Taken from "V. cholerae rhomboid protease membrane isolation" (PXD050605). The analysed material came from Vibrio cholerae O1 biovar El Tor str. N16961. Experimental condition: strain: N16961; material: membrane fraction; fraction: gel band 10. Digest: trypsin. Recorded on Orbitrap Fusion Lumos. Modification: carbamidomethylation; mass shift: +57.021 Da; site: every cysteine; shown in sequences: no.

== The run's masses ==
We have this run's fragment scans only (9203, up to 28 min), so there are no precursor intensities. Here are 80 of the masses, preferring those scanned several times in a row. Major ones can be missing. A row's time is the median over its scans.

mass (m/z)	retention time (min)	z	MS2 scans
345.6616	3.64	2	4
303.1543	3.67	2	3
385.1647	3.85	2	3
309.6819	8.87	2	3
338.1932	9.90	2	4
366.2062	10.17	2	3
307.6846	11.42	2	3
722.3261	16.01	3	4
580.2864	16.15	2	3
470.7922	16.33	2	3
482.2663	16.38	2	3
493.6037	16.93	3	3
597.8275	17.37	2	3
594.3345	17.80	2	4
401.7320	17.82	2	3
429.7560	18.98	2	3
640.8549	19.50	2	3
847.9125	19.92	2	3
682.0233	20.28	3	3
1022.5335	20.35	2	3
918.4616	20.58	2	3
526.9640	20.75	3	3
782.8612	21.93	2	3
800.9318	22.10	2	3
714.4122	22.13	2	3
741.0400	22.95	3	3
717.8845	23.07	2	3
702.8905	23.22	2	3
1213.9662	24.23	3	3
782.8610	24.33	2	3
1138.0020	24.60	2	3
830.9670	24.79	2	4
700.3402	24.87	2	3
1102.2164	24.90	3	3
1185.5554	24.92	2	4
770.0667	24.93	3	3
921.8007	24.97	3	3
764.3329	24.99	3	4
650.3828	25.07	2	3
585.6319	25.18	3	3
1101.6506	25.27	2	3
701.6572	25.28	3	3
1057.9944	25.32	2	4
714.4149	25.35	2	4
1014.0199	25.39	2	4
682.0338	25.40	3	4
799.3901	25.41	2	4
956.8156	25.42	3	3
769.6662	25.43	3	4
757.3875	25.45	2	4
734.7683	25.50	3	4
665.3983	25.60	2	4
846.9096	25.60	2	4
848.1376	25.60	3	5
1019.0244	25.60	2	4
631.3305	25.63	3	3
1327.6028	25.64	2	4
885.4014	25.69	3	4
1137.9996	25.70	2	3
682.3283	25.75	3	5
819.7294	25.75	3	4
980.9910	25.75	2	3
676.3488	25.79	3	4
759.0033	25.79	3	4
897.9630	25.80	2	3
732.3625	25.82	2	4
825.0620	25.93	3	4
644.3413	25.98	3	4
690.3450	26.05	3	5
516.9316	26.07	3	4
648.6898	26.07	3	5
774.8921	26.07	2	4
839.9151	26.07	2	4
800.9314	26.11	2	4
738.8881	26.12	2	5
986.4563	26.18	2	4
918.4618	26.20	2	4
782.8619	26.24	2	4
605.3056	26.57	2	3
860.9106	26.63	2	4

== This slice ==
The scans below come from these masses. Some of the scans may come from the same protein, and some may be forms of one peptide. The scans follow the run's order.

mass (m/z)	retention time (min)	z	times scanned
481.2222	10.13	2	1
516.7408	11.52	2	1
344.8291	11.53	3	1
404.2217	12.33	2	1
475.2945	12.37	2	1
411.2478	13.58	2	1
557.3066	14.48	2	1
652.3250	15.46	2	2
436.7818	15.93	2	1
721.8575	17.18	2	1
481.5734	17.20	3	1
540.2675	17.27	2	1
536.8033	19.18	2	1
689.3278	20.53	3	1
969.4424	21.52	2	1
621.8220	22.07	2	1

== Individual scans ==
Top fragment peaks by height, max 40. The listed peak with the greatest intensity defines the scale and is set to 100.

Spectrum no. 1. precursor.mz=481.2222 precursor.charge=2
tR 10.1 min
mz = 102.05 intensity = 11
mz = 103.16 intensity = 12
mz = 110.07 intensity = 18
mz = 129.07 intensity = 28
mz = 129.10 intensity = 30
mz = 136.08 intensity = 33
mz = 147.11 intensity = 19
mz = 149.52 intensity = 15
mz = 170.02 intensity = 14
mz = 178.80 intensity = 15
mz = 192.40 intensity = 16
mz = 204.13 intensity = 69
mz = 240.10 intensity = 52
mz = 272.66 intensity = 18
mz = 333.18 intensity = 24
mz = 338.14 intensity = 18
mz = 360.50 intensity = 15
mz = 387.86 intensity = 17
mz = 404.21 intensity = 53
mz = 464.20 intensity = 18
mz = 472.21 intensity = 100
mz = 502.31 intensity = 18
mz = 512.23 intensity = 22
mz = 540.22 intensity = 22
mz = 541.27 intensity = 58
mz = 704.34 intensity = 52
Peptide: EQYHAEGK
Chance of being right: 99%
Protein: DUF4145 domain-containing protein (VC_0142, Q9KVK1)
Matched peaks:
102.05	a(1)+
110.07	immonium H
129.10	y(1)-H2O+
136.08	immonium Y
147.11	y(1)+
204.13	y(2)+
240.10	b(2)-H2O+
333.18	y(3)+
338.14	internal-HAE
404.21	y(4)+
472.21	precursor-H2O++
540.22	b(4)-H2O+
541.27	y(5)+
704.34	y(6)+

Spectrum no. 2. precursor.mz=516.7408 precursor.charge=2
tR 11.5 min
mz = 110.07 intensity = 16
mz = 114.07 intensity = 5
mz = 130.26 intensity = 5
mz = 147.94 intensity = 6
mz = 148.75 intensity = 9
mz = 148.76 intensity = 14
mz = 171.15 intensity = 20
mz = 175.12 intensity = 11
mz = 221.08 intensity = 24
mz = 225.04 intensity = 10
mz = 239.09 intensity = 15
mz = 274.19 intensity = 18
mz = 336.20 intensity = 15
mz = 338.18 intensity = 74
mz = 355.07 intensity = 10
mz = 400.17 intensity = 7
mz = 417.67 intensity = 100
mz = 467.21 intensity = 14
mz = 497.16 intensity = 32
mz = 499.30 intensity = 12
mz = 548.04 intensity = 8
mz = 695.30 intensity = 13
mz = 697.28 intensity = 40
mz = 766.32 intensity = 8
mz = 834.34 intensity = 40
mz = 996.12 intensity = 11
Peptide: VVHEDDYR
Chance of being right: 99%
Protein: DUF4145 domain-containing protein (VC_0142, Q9KVK1)
Matched peaks:
110.07	immonium H
171.15	a(2)+
175.12	y(1)+
336.20	b(3)+
338.18	y(2)+
417.67	y(6)++
467.21	y(7)++
497.16	internal-HEDD
695.30	b(6)+
697.28	y(5)+
834.34	y(6)+

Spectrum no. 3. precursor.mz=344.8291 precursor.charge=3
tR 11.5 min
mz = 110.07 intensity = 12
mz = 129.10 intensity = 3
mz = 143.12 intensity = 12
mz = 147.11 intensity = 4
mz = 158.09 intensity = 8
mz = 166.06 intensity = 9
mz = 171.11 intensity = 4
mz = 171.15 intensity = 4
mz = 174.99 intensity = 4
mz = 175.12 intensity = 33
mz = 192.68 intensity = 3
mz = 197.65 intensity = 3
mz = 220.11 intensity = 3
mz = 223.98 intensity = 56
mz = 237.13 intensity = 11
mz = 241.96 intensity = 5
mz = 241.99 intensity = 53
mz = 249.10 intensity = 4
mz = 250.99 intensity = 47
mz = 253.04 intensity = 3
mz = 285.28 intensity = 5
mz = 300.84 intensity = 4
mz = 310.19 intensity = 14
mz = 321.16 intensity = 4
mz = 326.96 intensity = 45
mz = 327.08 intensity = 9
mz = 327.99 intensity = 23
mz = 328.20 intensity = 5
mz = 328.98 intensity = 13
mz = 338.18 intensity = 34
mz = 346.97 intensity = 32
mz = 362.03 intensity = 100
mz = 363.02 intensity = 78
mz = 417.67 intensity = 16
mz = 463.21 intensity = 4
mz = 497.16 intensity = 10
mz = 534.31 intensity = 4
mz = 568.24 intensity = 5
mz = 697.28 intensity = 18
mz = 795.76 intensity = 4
The same neutral mass as scan 2, at another charge and at about the same time. The peaks in common include that scan's y(1)+, y(2)+, y(5)+ and y(6)++.
Peptide: VVHEDDYR
Chance of being right: 99%
Protein: DUF4145 domain-containing protein (VC_0142, Q9KVK1)
Matched peaks:
110.07	immonium H
158.09	y(1)-NH3+
171.15	a(2)+
175.12	y(1)+
321.16	y(2)-NH3+
338.18	y(2)+
417.67	y(6)++
697.28	y(5)+

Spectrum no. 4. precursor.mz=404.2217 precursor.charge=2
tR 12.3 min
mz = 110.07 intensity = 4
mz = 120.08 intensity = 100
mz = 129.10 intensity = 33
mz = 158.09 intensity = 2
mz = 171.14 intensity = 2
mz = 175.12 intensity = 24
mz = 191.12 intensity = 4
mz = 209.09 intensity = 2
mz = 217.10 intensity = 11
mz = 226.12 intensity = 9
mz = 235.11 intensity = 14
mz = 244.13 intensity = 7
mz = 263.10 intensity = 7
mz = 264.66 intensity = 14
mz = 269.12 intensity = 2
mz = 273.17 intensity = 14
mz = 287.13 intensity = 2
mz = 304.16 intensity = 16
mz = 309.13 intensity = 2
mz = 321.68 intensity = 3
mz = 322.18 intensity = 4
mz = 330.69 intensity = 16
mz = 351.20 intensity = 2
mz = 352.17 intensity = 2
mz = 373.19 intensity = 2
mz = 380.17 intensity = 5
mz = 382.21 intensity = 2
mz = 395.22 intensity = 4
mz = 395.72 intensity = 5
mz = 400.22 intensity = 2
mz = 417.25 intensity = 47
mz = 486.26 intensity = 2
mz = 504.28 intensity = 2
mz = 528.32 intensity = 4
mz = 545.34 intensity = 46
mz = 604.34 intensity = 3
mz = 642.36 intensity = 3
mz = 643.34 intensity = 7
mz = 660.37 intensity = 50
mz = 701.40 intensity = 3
Peptide: IVFGSER
Chance of being right: 75%
Protein: RNB domain-containing ribonuclease (KIN13_02975, A0AAW4KP57), if the peptide is right
Matched peaks:
120.08	immonium F
158.09	y(1)-NH3+
175.12	y(1)+
287.13	y(2)-NH3+
304.16	y(2)+
373.19	y(3)-H2O+
395.22	precursor-H2O++
417.25	b(4)+
486.26	b(5)-H2O+
504.28	b(5)+
Probable second peptide in the scan: HGGGAFSGKDPSKVDR, 4+, precursor 404.45. Ions: b(4)+ 309.13, b(5)+ 380.17, y(5)+ 604.34, y(6)+ 701.40

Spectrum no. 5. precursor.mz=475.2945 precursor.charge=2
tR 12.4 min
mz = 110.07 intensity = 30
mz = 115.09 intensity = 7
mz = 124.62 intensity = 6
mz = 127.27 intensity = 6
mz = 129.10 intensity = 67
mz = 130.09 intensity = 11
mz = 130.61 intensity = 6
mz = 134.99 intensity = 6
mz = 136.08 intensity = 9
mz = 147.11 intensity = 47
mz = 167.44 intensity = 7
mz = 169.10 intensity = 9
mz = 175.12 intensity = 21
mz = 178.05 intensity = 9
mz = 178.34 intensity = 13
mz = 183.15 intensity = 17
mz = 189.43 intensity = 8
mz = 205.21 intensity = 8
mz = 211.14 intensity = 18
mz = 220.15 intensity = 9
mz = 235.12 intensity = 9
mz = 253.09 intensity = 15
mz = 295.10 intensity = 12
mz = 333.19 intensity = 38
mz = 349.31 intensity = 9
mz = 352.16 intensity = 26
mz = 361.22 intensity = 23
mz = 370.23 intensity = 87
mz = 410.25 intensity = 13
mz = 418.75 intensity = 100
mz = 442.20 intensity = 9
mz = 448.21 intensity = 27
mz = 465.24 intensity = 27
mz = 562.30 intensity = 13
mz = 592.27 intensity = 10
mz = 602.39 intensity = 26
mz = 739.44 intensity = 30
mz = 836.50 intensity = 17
Peptide: LPHDVIKK
Chance of being right: 99%
Protein: DUF4145 domain-containing protein (VC_0142, Q9KVK1)
Matched peaks:
110.07	immonium H
129.10	y(1)-H2O+
130.09	y(1)-NH3+
147.11	y(1)+
183.15	a(2)+
211.14	b(2)+
235.12	internal-PH
253.09	internal-HD
352.16	internal-HDV
361.22	y(6)-H2O++
370.23	y(6)++
418.75	y(7)++
465.24	internal-HDVI
562.30	b(5)+
602.39	y(5)+
739.44	y(6)+
836.50	y(7)+

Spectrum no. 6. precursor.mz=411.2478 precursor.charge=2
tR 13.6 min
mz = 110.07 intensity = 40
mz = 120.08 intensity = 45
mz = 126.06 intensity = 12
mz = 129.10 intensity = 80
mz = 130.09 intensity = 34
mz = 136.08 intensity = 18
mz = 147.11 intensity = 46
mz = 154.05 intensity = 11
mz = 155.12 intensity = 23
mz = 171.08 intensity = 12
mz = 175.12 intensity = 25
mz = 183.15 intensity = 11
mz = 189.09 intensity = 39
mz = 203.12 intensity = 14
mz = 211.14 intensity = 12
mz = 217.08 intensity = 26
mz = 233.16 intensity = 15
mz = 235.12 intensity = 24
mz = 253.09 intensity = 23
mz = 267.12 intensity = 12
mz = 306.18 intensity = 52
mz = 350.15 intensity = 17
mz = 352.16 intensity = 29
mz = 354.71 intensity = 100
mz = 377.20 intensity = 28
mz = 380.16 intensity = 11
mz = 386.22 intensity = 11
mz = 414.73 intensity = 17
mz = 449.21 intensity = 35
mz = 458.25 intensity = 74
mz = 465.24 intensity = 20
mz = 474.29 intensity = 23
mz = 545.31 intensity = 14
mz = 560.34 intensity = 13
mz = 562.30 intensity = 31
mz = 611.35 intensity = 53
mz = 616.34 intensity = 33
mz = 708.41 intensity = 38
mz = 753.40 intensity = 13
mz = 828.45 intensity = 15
Relative to scan 5, the neutral mass is about 128.09 Da lighter. Recurring here: that scan's b(2)+, b(5)+ and y(1)+. Moved by the same mass, divided by the ion's charge: that scan's y(5)+ to 474.29 (y(4)+ here), y(6)+ to 611.35 (y(5)+ here), y(6)++ to 306.18 (y(5)++ here), y(7)+ to 708.41 (y(6)+ here), y(7)++ to 354.71 (y(6)++ here).
Peptide: LPHDVIK
Chance of being right: 99%
Protein: DUF4145 domain-containing protein (VC_0142, Q9KVK1)
Matched peaks:
110.07	immonium H
129.10	y(1)-H2O+
130.09	y(1)-NH3+
147.11	y(1)+
183.15	a(2)+
211.14	b(2)+
306.18	y(5)++
350.15	internal-PHD
352.16	internal-HDV
354.71	y(6)++
449.21	internal-PHDV
465.24	internal-HDVI
474.29	y(4)+
562.30	b(5)+
611.35	y(5)+
708.41	y(6)+

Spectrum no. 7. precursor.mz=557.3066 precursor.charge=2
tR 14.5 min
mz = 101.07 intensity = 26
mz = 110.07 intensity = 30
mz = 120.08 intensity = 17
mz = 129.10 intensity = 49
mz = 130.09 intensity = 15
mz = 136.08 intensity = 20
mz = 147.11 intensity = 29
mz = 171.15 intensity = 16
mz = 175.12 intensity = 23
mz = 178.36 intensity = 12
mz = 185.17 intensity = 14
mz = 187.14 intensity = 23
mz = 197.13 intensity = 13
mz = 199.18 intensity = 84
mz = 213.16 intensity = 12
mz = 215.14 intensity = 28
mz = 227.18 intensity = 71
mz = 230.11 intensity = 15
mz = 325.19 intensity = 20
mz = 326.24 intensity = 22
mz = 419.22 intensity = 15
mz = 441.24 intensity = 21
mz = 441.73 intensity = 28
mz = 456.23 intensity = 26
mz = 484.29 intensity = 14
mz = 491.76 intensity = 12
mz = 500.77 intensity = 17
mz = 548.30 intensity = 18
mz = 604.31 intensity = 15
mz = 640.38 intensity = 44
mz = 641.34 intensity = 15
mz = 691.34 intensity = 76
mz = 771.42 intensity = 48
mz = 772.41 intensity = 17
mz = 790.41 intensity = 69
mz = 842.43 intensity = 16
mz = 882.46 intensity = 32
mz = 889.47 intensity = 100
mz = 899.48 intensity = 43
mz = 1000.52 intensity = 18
Peptide: LTQMGVHSLK
Chance of being right: 99%
Protein: tRNA hydroxylation protein P (VC_0717, Q9KU13)
Matched peaks:
101.07	immonium Q
110.07	immonium H
129.10	y(1)-H2O+
130.09	y(1)-NH3+
147.11	y(1)+
187.14	a(2)+
197.13	b(2)-H2O+
215.14	b(2)+
230.11	internal-TQ
325.19	b(3)-H2O+
441.24	y(8)-H2O++
441.73	y(8)-NH3++
484.29	y(4)+
491.76	y(9)-H2O++
500.77	y(9)++
548.30	precursor-H2O++
640.38	y(6)+
771.42	y(7)+
882.46	y(8)-NH3+
899.48	y(8)+
1000.52	y(9)+

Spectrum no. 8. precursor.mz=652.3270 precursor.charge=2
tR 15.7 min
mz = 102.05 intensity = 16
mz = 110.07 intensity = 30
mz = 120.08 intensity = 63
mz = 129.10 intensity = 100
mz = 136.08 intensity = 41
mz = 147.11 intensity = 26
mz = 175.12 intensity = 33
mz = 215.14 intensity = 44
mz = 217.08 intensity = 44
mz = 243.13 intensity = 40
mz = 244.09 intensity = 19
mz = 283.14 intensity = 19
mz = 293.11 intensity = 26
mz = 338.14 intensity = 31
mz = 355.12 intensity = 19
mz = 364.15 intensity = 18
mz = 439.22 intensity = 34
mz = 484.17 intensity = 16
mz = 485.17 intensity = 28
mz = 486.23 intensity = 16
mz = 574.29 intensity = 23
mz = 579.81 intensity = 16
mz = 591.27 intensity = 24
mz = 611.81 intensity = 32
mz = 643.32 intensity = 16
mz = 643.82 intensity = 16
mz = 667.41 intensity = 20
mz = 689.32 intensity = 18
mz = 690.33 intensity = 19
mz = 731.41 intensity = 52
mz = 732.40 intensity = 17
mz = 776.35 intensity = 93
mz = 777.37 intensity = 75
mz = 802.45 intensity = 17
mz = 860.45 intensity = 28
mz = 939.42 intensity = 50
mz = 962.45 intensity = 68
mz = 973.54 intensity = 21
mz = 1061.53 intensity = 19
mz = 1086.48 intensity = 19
Peptide: ELVGQSVSEAER
Chance of being right: 99%
Protein: Peptide ABC transporter, permease protein (VC_0172, Q9KVH4)
Matched peaks:
102.05	a(1)+
175.12	y(1)+
215.14	a(2)+
243.13	b(2)+
486.23	y(4)-H2O+
591.27	y(5)+
643.32	precursor-H2O++
643.82	precursor-NH3++
777.37	y(7)+
962.45	y(9)+
1061.53	y(10)+

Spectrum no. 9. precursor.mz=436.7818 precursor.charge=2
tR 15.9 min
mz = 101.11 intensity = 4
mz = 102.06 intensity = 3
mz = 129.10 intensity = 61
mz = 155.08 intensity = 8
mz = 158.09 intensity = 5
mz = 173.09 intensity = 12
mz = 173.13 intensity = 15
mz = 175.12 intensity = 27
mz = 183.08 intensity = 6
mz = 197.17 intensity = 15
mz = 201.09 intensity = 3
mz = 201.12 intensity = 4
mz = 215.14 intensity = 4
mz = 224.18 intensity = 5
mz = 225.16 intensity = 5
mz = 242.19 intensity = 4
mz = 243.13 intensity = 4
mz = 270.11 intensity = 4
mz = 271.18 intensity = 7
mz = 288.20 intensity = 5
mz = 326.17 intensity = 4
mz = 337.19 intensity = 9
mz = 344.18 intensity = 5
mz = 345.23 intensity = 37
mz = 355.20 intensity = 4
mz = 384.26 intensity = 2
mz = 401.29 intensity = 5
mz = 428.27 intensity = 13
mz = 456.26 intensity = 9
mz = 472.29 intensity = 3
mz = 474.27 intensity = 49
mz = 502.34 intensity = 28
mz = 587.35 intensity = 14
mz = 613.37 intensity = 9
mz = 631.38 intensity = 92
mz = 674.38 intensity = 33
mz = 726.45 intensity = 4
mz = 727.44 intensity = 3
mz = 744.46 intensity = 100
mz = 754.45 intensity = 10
Peptide: KLETLLR
Chance of being right: 99%
Protein: DUF4145 domain-containing protein (VC_0142, Q9KVK1)
Matched peaks:
101.11	a(1)+
102.06	immonium E
158.09	y(1)-NH3+
175.12	y(1)+
215.14	internal-TL
224.18	b(2)-H2O+
225.16	b(2)-NH3+
242.19	b(2)+
243.13	internal-LE
271.18	y(2)-NH3+
288.20	y(2)+
326.17	internal-LET-H2O
344.18	internal-LET
384.26	y(3)-NH3+
401.29	y(3)+
428.27	precursor-NH3++
502.34	y(4)+
613.37	y(5)-H2O+
631.38	y(5)+
726.45	y(6)-H2O+
727.44	y(6)-NH3+
744.46	y(6)+
Probable second peptide in the scan: EASLEGLR, 2+, precursor 437.74. Ions: b(2)+ 201.09, y(3)+ 345.23, y(4)+ 474.27, y(5)+ 587.35, y(6)+ 674.38

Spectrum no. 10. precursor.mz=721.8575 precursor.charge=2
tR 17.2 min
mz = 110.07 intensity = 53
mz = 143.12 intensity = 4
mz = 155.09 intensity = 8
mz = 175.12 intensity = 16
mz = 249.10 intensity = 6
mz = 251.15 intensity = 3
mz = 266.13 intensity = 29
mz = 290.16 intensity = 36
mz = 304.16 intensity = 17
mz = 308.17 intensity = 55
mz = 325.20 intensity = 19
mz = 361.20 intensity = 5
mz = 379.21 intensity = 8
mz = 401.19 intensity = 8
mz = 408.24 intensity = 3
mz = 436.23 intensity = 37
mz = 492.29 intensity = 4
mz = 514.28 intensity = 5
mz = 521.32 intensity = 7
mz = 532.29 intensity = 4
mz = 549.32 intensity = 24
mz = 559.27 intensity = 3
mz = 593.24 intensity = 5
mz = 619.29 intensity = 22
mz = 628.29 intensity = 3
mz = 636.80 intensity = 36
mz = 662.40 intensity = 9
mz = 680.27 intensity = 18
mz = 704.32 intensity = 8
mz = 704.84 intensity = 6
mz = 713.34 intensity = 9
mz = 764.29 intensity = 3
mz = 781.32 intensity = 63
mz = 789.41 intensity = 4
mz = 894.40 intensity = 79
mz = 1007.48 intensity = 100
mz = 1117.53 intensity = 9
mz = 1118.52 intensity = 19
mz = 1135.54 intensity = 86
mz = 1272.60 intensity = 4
Peptide: GLHQLITSCEER
Chance of being right: 99%
Protein: DUF4145 domain-containing protein (VC_0142, Q9KVK1)
Matched peaks:
110.07	immonium H
143.12	a(2)+
175.12	y(1)+
251.15	internal-LH
266.13	internal-HQ
290.16	b(3)-H2O+
304.16	y(2)+
308.17	b(3)+
379.21	internal-LHQ
408.24	a(4)+
436.23	b(4)+
492.29	internal-LHQL
521.32	a(5)+
532.29	b(5)-NH3+
549.32	b(5)+
559.27	y(9)-H2O++
593.24	y(4)+
628.29	y(10)-NH3++
636.80	y(10)++
662.40	b(6)+
680.27	y(5)+
713.34	precursor-NH3++
764.29	y(6)-NH3+
781.32	y(6)+
894.40	y(7)+
1007.48	y(8)+
1117.53	y(9)-H2O+
1118.52	y(9)-NH3+
1135.54	y(9)+
1272.60	y(10)+

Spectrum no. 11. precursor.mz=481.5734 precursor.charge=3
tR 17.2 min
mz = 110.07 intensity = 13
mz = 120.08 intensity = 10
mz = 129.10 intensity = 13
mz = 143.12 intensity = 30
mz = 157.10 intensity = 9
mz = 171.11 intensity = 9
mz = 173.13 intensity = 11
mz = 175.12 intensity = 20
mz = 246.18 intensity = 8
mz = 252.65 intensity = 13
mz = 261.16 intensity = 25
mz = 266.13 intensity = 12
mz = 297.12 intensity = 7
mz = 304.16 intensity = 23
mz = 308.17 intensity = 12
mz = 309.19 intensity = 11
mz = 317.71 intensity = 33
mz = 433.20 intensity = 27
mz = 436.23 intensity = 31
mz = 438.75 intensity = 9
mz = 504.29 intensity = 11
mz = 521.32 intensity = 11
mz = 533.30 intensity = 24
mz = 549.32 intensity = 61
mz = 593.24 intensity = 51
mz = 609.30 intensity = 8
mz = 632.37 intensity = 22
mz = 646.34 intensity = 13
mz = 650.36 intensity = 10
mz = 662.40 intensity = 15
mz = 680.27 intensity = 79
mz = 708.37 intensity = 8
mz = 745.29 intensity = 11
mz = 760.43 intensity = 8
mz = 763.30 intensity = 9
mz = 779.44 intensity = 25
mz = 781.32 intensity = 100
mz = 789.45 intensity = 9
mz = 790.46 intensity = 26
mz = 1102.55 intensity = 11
Same neutral mass as scan 10, at another charge and at about the same time. Recurring here: scan 10's b(4)+, b(5)+, b(6)+, y(1)+, y(2)+, y(4)+, y(5)+ and y(6)+.
Peptide: GLHQLITSCEER
Chance of being right: 99%
Protein: DUF4145 domain-containing protein (VC_0142, Q9KVK1)
Matched peaks:
110.07	immonium H
143.12	a(2)+
171.11	b(2)+
175.12	y(1)+
266.13	internal-HQ
297.12	y(4)++
304.16	y(2)+
308.17	b(3)+
433.20	y(3)+
436.23	b(4)+
521.32	a(5)+
549.32	b(5)+
593.24	y(4)+
662.40	b(6)+
680.27	y(5)+
763.30	y(6)-H2O+
781.32	y(6)+

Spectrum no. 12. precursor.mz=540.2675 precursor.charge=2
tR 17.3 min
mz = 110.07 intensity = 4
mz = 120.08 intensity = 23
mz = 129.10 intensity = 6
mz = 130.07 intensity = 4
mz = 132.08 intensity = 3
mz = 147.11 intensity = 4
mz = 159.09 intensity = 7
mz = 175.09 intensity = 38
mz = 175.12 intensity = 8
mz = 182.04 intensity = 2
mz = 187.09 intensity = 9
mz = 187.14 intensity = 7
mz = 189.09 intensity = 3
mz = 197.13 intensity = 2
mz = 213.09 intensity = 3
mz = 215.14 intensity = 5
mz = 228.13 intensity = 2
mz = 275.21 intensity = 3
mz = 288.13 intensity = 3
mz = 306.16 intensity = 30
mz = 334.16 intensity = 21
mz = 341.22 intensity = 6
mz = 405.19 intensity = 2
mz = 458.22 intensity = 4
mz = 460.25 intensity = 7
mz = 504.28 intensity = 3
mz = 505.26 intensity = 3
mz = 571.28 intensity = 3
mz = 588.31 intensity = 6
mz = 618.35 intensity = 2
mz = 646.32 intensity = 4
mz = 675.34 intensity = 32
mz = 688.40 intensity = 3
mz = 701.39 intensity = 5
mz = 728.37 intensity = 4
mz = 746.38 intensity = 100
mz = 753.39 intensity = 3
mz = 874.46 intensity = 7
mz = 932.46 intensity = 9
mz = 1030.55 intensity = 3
Peptide: FWASQGVER
Chance of being right: 99%
Protein: tRNA hydroxylation protein P (VC_0717, Q9KU13)
Matched peaks:
120.08	immonium F
159.09	immonium W
175.12	y(1)+
306.16	a(2)+
334.16	b(2)+
405.19	b(3)+
458.22	y(8)-NH3++
460.25	y(4)+
571.28	y(5)-NH3+
588.31	y(5)+
675.34	y(6)+
728.37	y(7)-H2O+
746.38	y(7)+
932.46	y(8)+
Probable second peptide in the scan: ITLNM[Oxidation]GVGEAINDKK, 3+, precursor 540.29. Ions: y(1)+ 147.11, b(2)+ 215.14, y(2)+ 275.21, y(4)+ 504.28, b(6)+ 646.32, y(6)+ 688.40, y(8)+ 874.46, y(10)+ 1030.55

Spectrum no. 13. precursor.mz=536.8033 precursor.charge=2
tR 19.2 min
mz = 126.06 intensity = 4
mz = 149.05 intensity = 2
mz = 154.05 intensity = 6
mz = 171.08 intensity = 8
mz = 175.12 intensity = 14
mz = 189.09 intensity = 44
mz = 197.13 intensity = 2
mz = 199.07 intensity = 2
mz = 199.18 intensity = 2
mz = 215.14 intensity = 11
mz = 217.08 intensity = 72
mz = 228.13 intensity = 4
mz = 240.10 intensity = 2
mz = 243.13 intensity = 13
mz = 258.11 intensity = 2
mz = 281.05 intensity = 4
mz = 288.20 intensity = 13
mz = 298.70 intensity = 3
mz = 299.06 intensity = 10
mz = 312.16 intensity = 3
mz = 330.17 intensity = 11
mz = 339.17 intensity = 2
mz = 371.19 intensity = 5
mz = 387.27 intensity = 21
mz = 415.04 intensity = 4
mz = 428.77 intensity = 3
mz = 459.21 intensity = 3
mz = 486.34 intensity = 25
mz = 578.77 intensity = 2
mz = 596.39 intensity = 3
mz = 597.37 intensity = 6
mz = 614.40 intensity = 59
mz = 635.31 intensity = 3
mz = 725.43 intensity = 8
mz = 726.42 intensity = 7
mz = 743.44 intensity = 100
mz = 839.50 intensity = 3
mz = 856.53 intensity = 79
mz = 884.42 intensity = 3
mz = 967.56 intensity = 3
Peptide: SEIEQVVLR
Chance of being right: 99%
Protein: DUF4145 domain-containing protein (VC_0142, Q9KVK1)
Matched peaks:
175.12	y(1)+
189.09	a(2)+
199.07	b(2)-H2O+
215.14	internal-EI-CO
217.08	b(2)+
228.13	internal-QV
240.10	internal-EQ-H2O
243.13	internal-EI
258.11	internal-EQ
288.20	y(2)+
312.16	b(3)-H2O+
330.17	b(3)+
371.19	internal-IEQ
387.27	y(3)+
428.77	y(7)++
459.21	b(4)+
486.34	y(4)+
597.37	y(5)-NH3+
614.40	y(5)+
725.43	y(6)-H2O+
726.42	y(6)-NH3+
743.44	y(6)+
839.50	y(7)-NH3+
856.53	y(7)+
967.56	y(8)-H2O+

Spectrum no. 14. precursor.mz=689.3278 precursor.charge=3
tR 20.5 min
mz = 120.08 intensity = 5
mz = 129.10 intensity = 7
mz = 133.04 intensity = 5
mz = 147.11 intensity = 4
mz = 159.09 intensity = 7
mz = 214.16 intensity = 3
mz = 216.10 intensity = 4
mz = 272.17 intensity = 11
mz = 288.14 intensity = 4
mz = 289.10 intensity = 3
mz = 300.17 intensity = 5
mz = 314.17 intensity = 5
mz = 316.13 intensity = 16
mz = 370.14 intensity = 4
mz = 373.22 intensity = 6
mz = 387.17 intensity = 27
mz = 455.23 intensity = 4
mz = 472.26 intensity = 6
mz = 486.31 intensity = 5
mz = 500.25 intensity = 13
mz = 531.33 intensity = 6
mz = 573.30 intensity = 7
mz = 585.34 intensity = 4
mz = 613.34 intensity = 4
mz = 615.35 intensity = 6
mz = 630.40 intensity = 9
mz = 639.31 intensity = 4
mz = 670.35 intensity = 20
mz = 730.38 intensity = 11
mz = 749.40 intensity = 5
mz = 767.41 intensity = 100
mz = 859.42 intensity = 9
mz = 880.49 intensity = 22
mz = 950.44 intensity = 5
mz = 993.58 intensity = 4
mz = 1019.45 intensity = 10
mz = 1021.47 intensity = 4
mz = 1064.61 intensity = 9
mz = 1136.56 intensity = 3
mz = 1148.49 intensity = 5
Peptide: KAFLAVCQECEDELTPR
Chance of being right: 99%
Protein: DUF4145 domain-containing protein (VC_0142, Q9KVK1)
Matched peaks:
120.08	immonium F
133.04	immonium C(cam)
272.17	y(2)+
373.22	y(3)+
486.31	y(4)+
531.33	b(5)+
615.35	y(5)+
630.40	b(6)+
730.38	y(6)+
859.42	y(7)+
1019.45	y(8)+
1148.49	y(9)+

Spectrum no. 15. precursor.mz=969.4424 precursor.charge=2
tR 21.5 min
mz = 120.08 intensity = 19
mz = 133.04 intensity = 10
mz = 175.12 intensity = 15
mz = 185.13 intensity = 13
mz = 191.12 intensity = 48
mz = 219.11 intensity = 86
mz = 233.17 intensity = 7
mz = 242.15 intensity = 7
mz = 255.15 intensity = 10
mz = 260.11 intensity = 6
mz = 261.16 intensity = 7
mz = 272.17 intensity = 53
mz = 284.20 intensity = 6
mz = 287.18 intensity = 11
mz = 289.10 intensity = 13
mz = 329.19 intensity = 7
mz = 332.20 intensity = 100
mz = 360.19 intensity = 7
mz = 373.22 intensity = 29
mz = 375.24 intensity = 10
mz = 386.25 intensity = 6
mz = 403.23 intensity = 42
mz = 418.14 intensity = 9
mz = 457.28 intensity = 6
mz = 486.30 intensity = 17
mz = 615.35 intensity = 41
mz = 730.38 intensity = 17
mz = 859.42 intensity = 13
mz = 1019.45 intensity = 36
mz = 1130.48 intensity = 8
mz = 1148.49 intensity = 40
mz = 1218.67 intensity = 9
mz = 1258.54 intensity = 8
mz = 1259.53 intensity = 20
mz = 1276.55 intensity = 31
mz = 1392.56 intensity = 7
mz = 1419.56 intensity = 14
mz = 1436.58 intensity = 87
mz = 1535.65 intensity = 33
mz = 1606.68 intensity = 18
Relative to scan 14, this peptide measures about 128.09 Da lighter. The peaks in common include scan 14's y(2)+, y(3)+, y(4)+, y(5)+, y(6)+, y(7)+, y(8)+ and y(9)+. Moved by the same mass: that scan's b(5)+ to 403.23 (b(4)+ here).
Peptide: AFLAVCQECEDELTPR
Chance of being right: 99%
Protein: DUF4145 domain-containing protein (VC_0142, Q9KVK1)
Matched peaks:
120.08	immonium F
133.04	immonium C(cam)
175.12	y(1)+
185.13	internal-LA
191.12	a(2)+
219.11	b(2)+
233.17	internal-FL-CO
255.15	y(2)-NH3+
260.11	internal-VC
261.16	internal-FL
272.17	y(2)+
284.20	internal-LAV
289.10	internal-CQ
332.20	b(3)+
373.22	y(3)+
375.24	a(4)+
403.23	b(4)+
418.14	internal-CQE
486.30	y(4)+
615.35	y(5)+
730.38	y(6)+
859.42	y(7)+
1019.45	y(8)+
1130.48	y(9)-H2O+
1148.49	y(9)+
1258.54	y(10)-H2O+
1259.53	y(10)-NH3+
1276.55	y(10)+
1419.56	y(11)-NH3+
1436.58	y(11)+
1535.65	y(12)+
1606.68	y(13)+

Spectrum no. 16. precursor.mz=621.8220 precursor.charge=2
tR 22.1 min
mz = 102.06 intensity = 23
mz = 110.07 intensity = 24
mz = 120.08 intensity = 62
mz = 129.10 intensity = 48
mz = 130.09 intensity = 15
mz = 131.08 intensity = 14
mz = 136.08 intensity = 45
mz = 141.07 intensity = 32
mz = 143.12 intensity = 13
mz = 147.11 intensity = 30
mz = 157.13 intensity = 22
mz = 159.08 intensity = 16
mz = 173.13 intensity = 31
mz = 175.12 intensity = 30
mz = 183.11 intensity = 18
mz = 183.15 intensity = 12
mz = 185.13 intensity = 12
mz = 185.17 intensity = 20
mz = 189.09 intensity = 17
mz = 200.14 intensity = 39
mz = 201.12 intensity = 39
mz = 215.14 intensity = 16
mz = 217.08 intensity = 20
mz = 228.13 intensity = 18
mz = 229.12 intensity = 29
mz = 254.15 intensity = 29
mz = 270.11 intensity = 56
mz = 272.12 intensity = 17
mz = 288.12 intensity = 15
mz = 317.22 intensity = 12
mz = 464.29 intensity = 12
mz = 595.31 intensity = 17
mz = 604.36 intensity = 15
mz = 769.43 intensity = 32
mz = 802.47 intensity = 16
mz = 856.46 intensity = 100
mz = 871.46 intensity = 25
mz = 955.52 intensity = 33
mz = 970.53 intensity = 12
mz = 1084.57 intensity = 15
Peptide: GTEVSFGTFGLK
Chance of being right: 99%
Protein: Large ribosomal subunit protein uL16 (rplP, Q9KNZ1)
Matched peaks:
102.06	immonium E
120.08	immonium F
129.10	y(1)-H2O+
130.09	y(1)-NH3+
131.08	a(2)+
141.07	b(2)-H2O+
147.11	y(1)+
159.08	b(2)+
201.12	internal-EV-CO
229.12	internal-EV
270.11	b(3)-H2O+
288.12	b(3)+
317.22	y(3)+
464.29	y(4)+
769.43	y(7)+
856.46	y(8)+
955.52	y(9)+
1084.57	y(10)+

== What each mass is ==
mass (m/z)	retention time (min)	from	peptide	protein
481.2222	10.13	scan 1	EQYHAEGK	DUF4145 domain-containing protein (Q9KVK1)
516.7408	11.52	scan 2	VVHEDDYR	DUF4145 domain-containing protein (Q9KVK1)
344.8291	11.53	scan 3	VVHEDDYR	DUF4145 domain-containing protein (Q9KVK1)
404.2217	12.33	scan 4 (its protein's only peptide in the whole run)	IVFGSER (uncertain)	RNB domain-containing ribonuclease (A0AAW4KP57), if the peptide is right (rests on one peptide)
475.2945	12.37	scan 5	LPHDVIKK	DUF4145 domain-containing protein (Q9KVK1)
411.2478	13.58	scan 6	LPHDVIK	DUF4145 domain-containing protein (Q9KVK1)
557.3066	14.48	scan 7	LTQMGVHSLK	tRNA hydroxylation protein P (Q9KU13)
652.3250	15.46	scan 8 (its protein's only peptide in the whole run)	ELVGQSVSEAER	Peptide ABC transporter, permease protein (Q9KVH4) (rests on one peptide)
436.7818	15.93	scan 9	KLETLLR	DUF4145 domain-containing protein (Q9KVK1)
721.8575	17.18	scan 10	GLHQLITSCEER	DUF4145 domain-containing protein (Q9KVK1)
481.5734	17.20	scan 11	GLHQLITSCEER	DUF4145 domain-containing protein (Q9KVK1)
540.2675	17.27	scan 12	FWASQGVER	tRNA hydroxylation protein P (Q9KU13)
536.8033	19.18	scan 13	SEIEQVVLR	DUF4145 domain-containing protein (Q9KVK1)
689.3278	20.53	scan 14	KAFLAVCQECEDELTPR	DUF4145 domain-containing protein (Q9KVK1)
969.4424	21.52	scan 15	AFLAVCQECEDELTPR	DUF4145 domain-containing protein (Q9KVK1)
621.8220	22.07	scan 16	GTEVSFGTFGLK	rplP

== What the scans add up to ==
- Scans 1, 2, 3, 5, 6, 9, 10, 11, 13, 14 and 15: 9 peptides of DUF4145 domain-containing protein (VC_0142, Q9KVK1). These scans cover residues 2-10, 13-47, 58-65 and 70-86 of its 122 residues.
- Scans 7 and 12: 2 peptides of tRNA hydroxylation protein P (VC_0717, Q9KU13). These scans cover residues 134-142 and 290-299 of its 466 residues.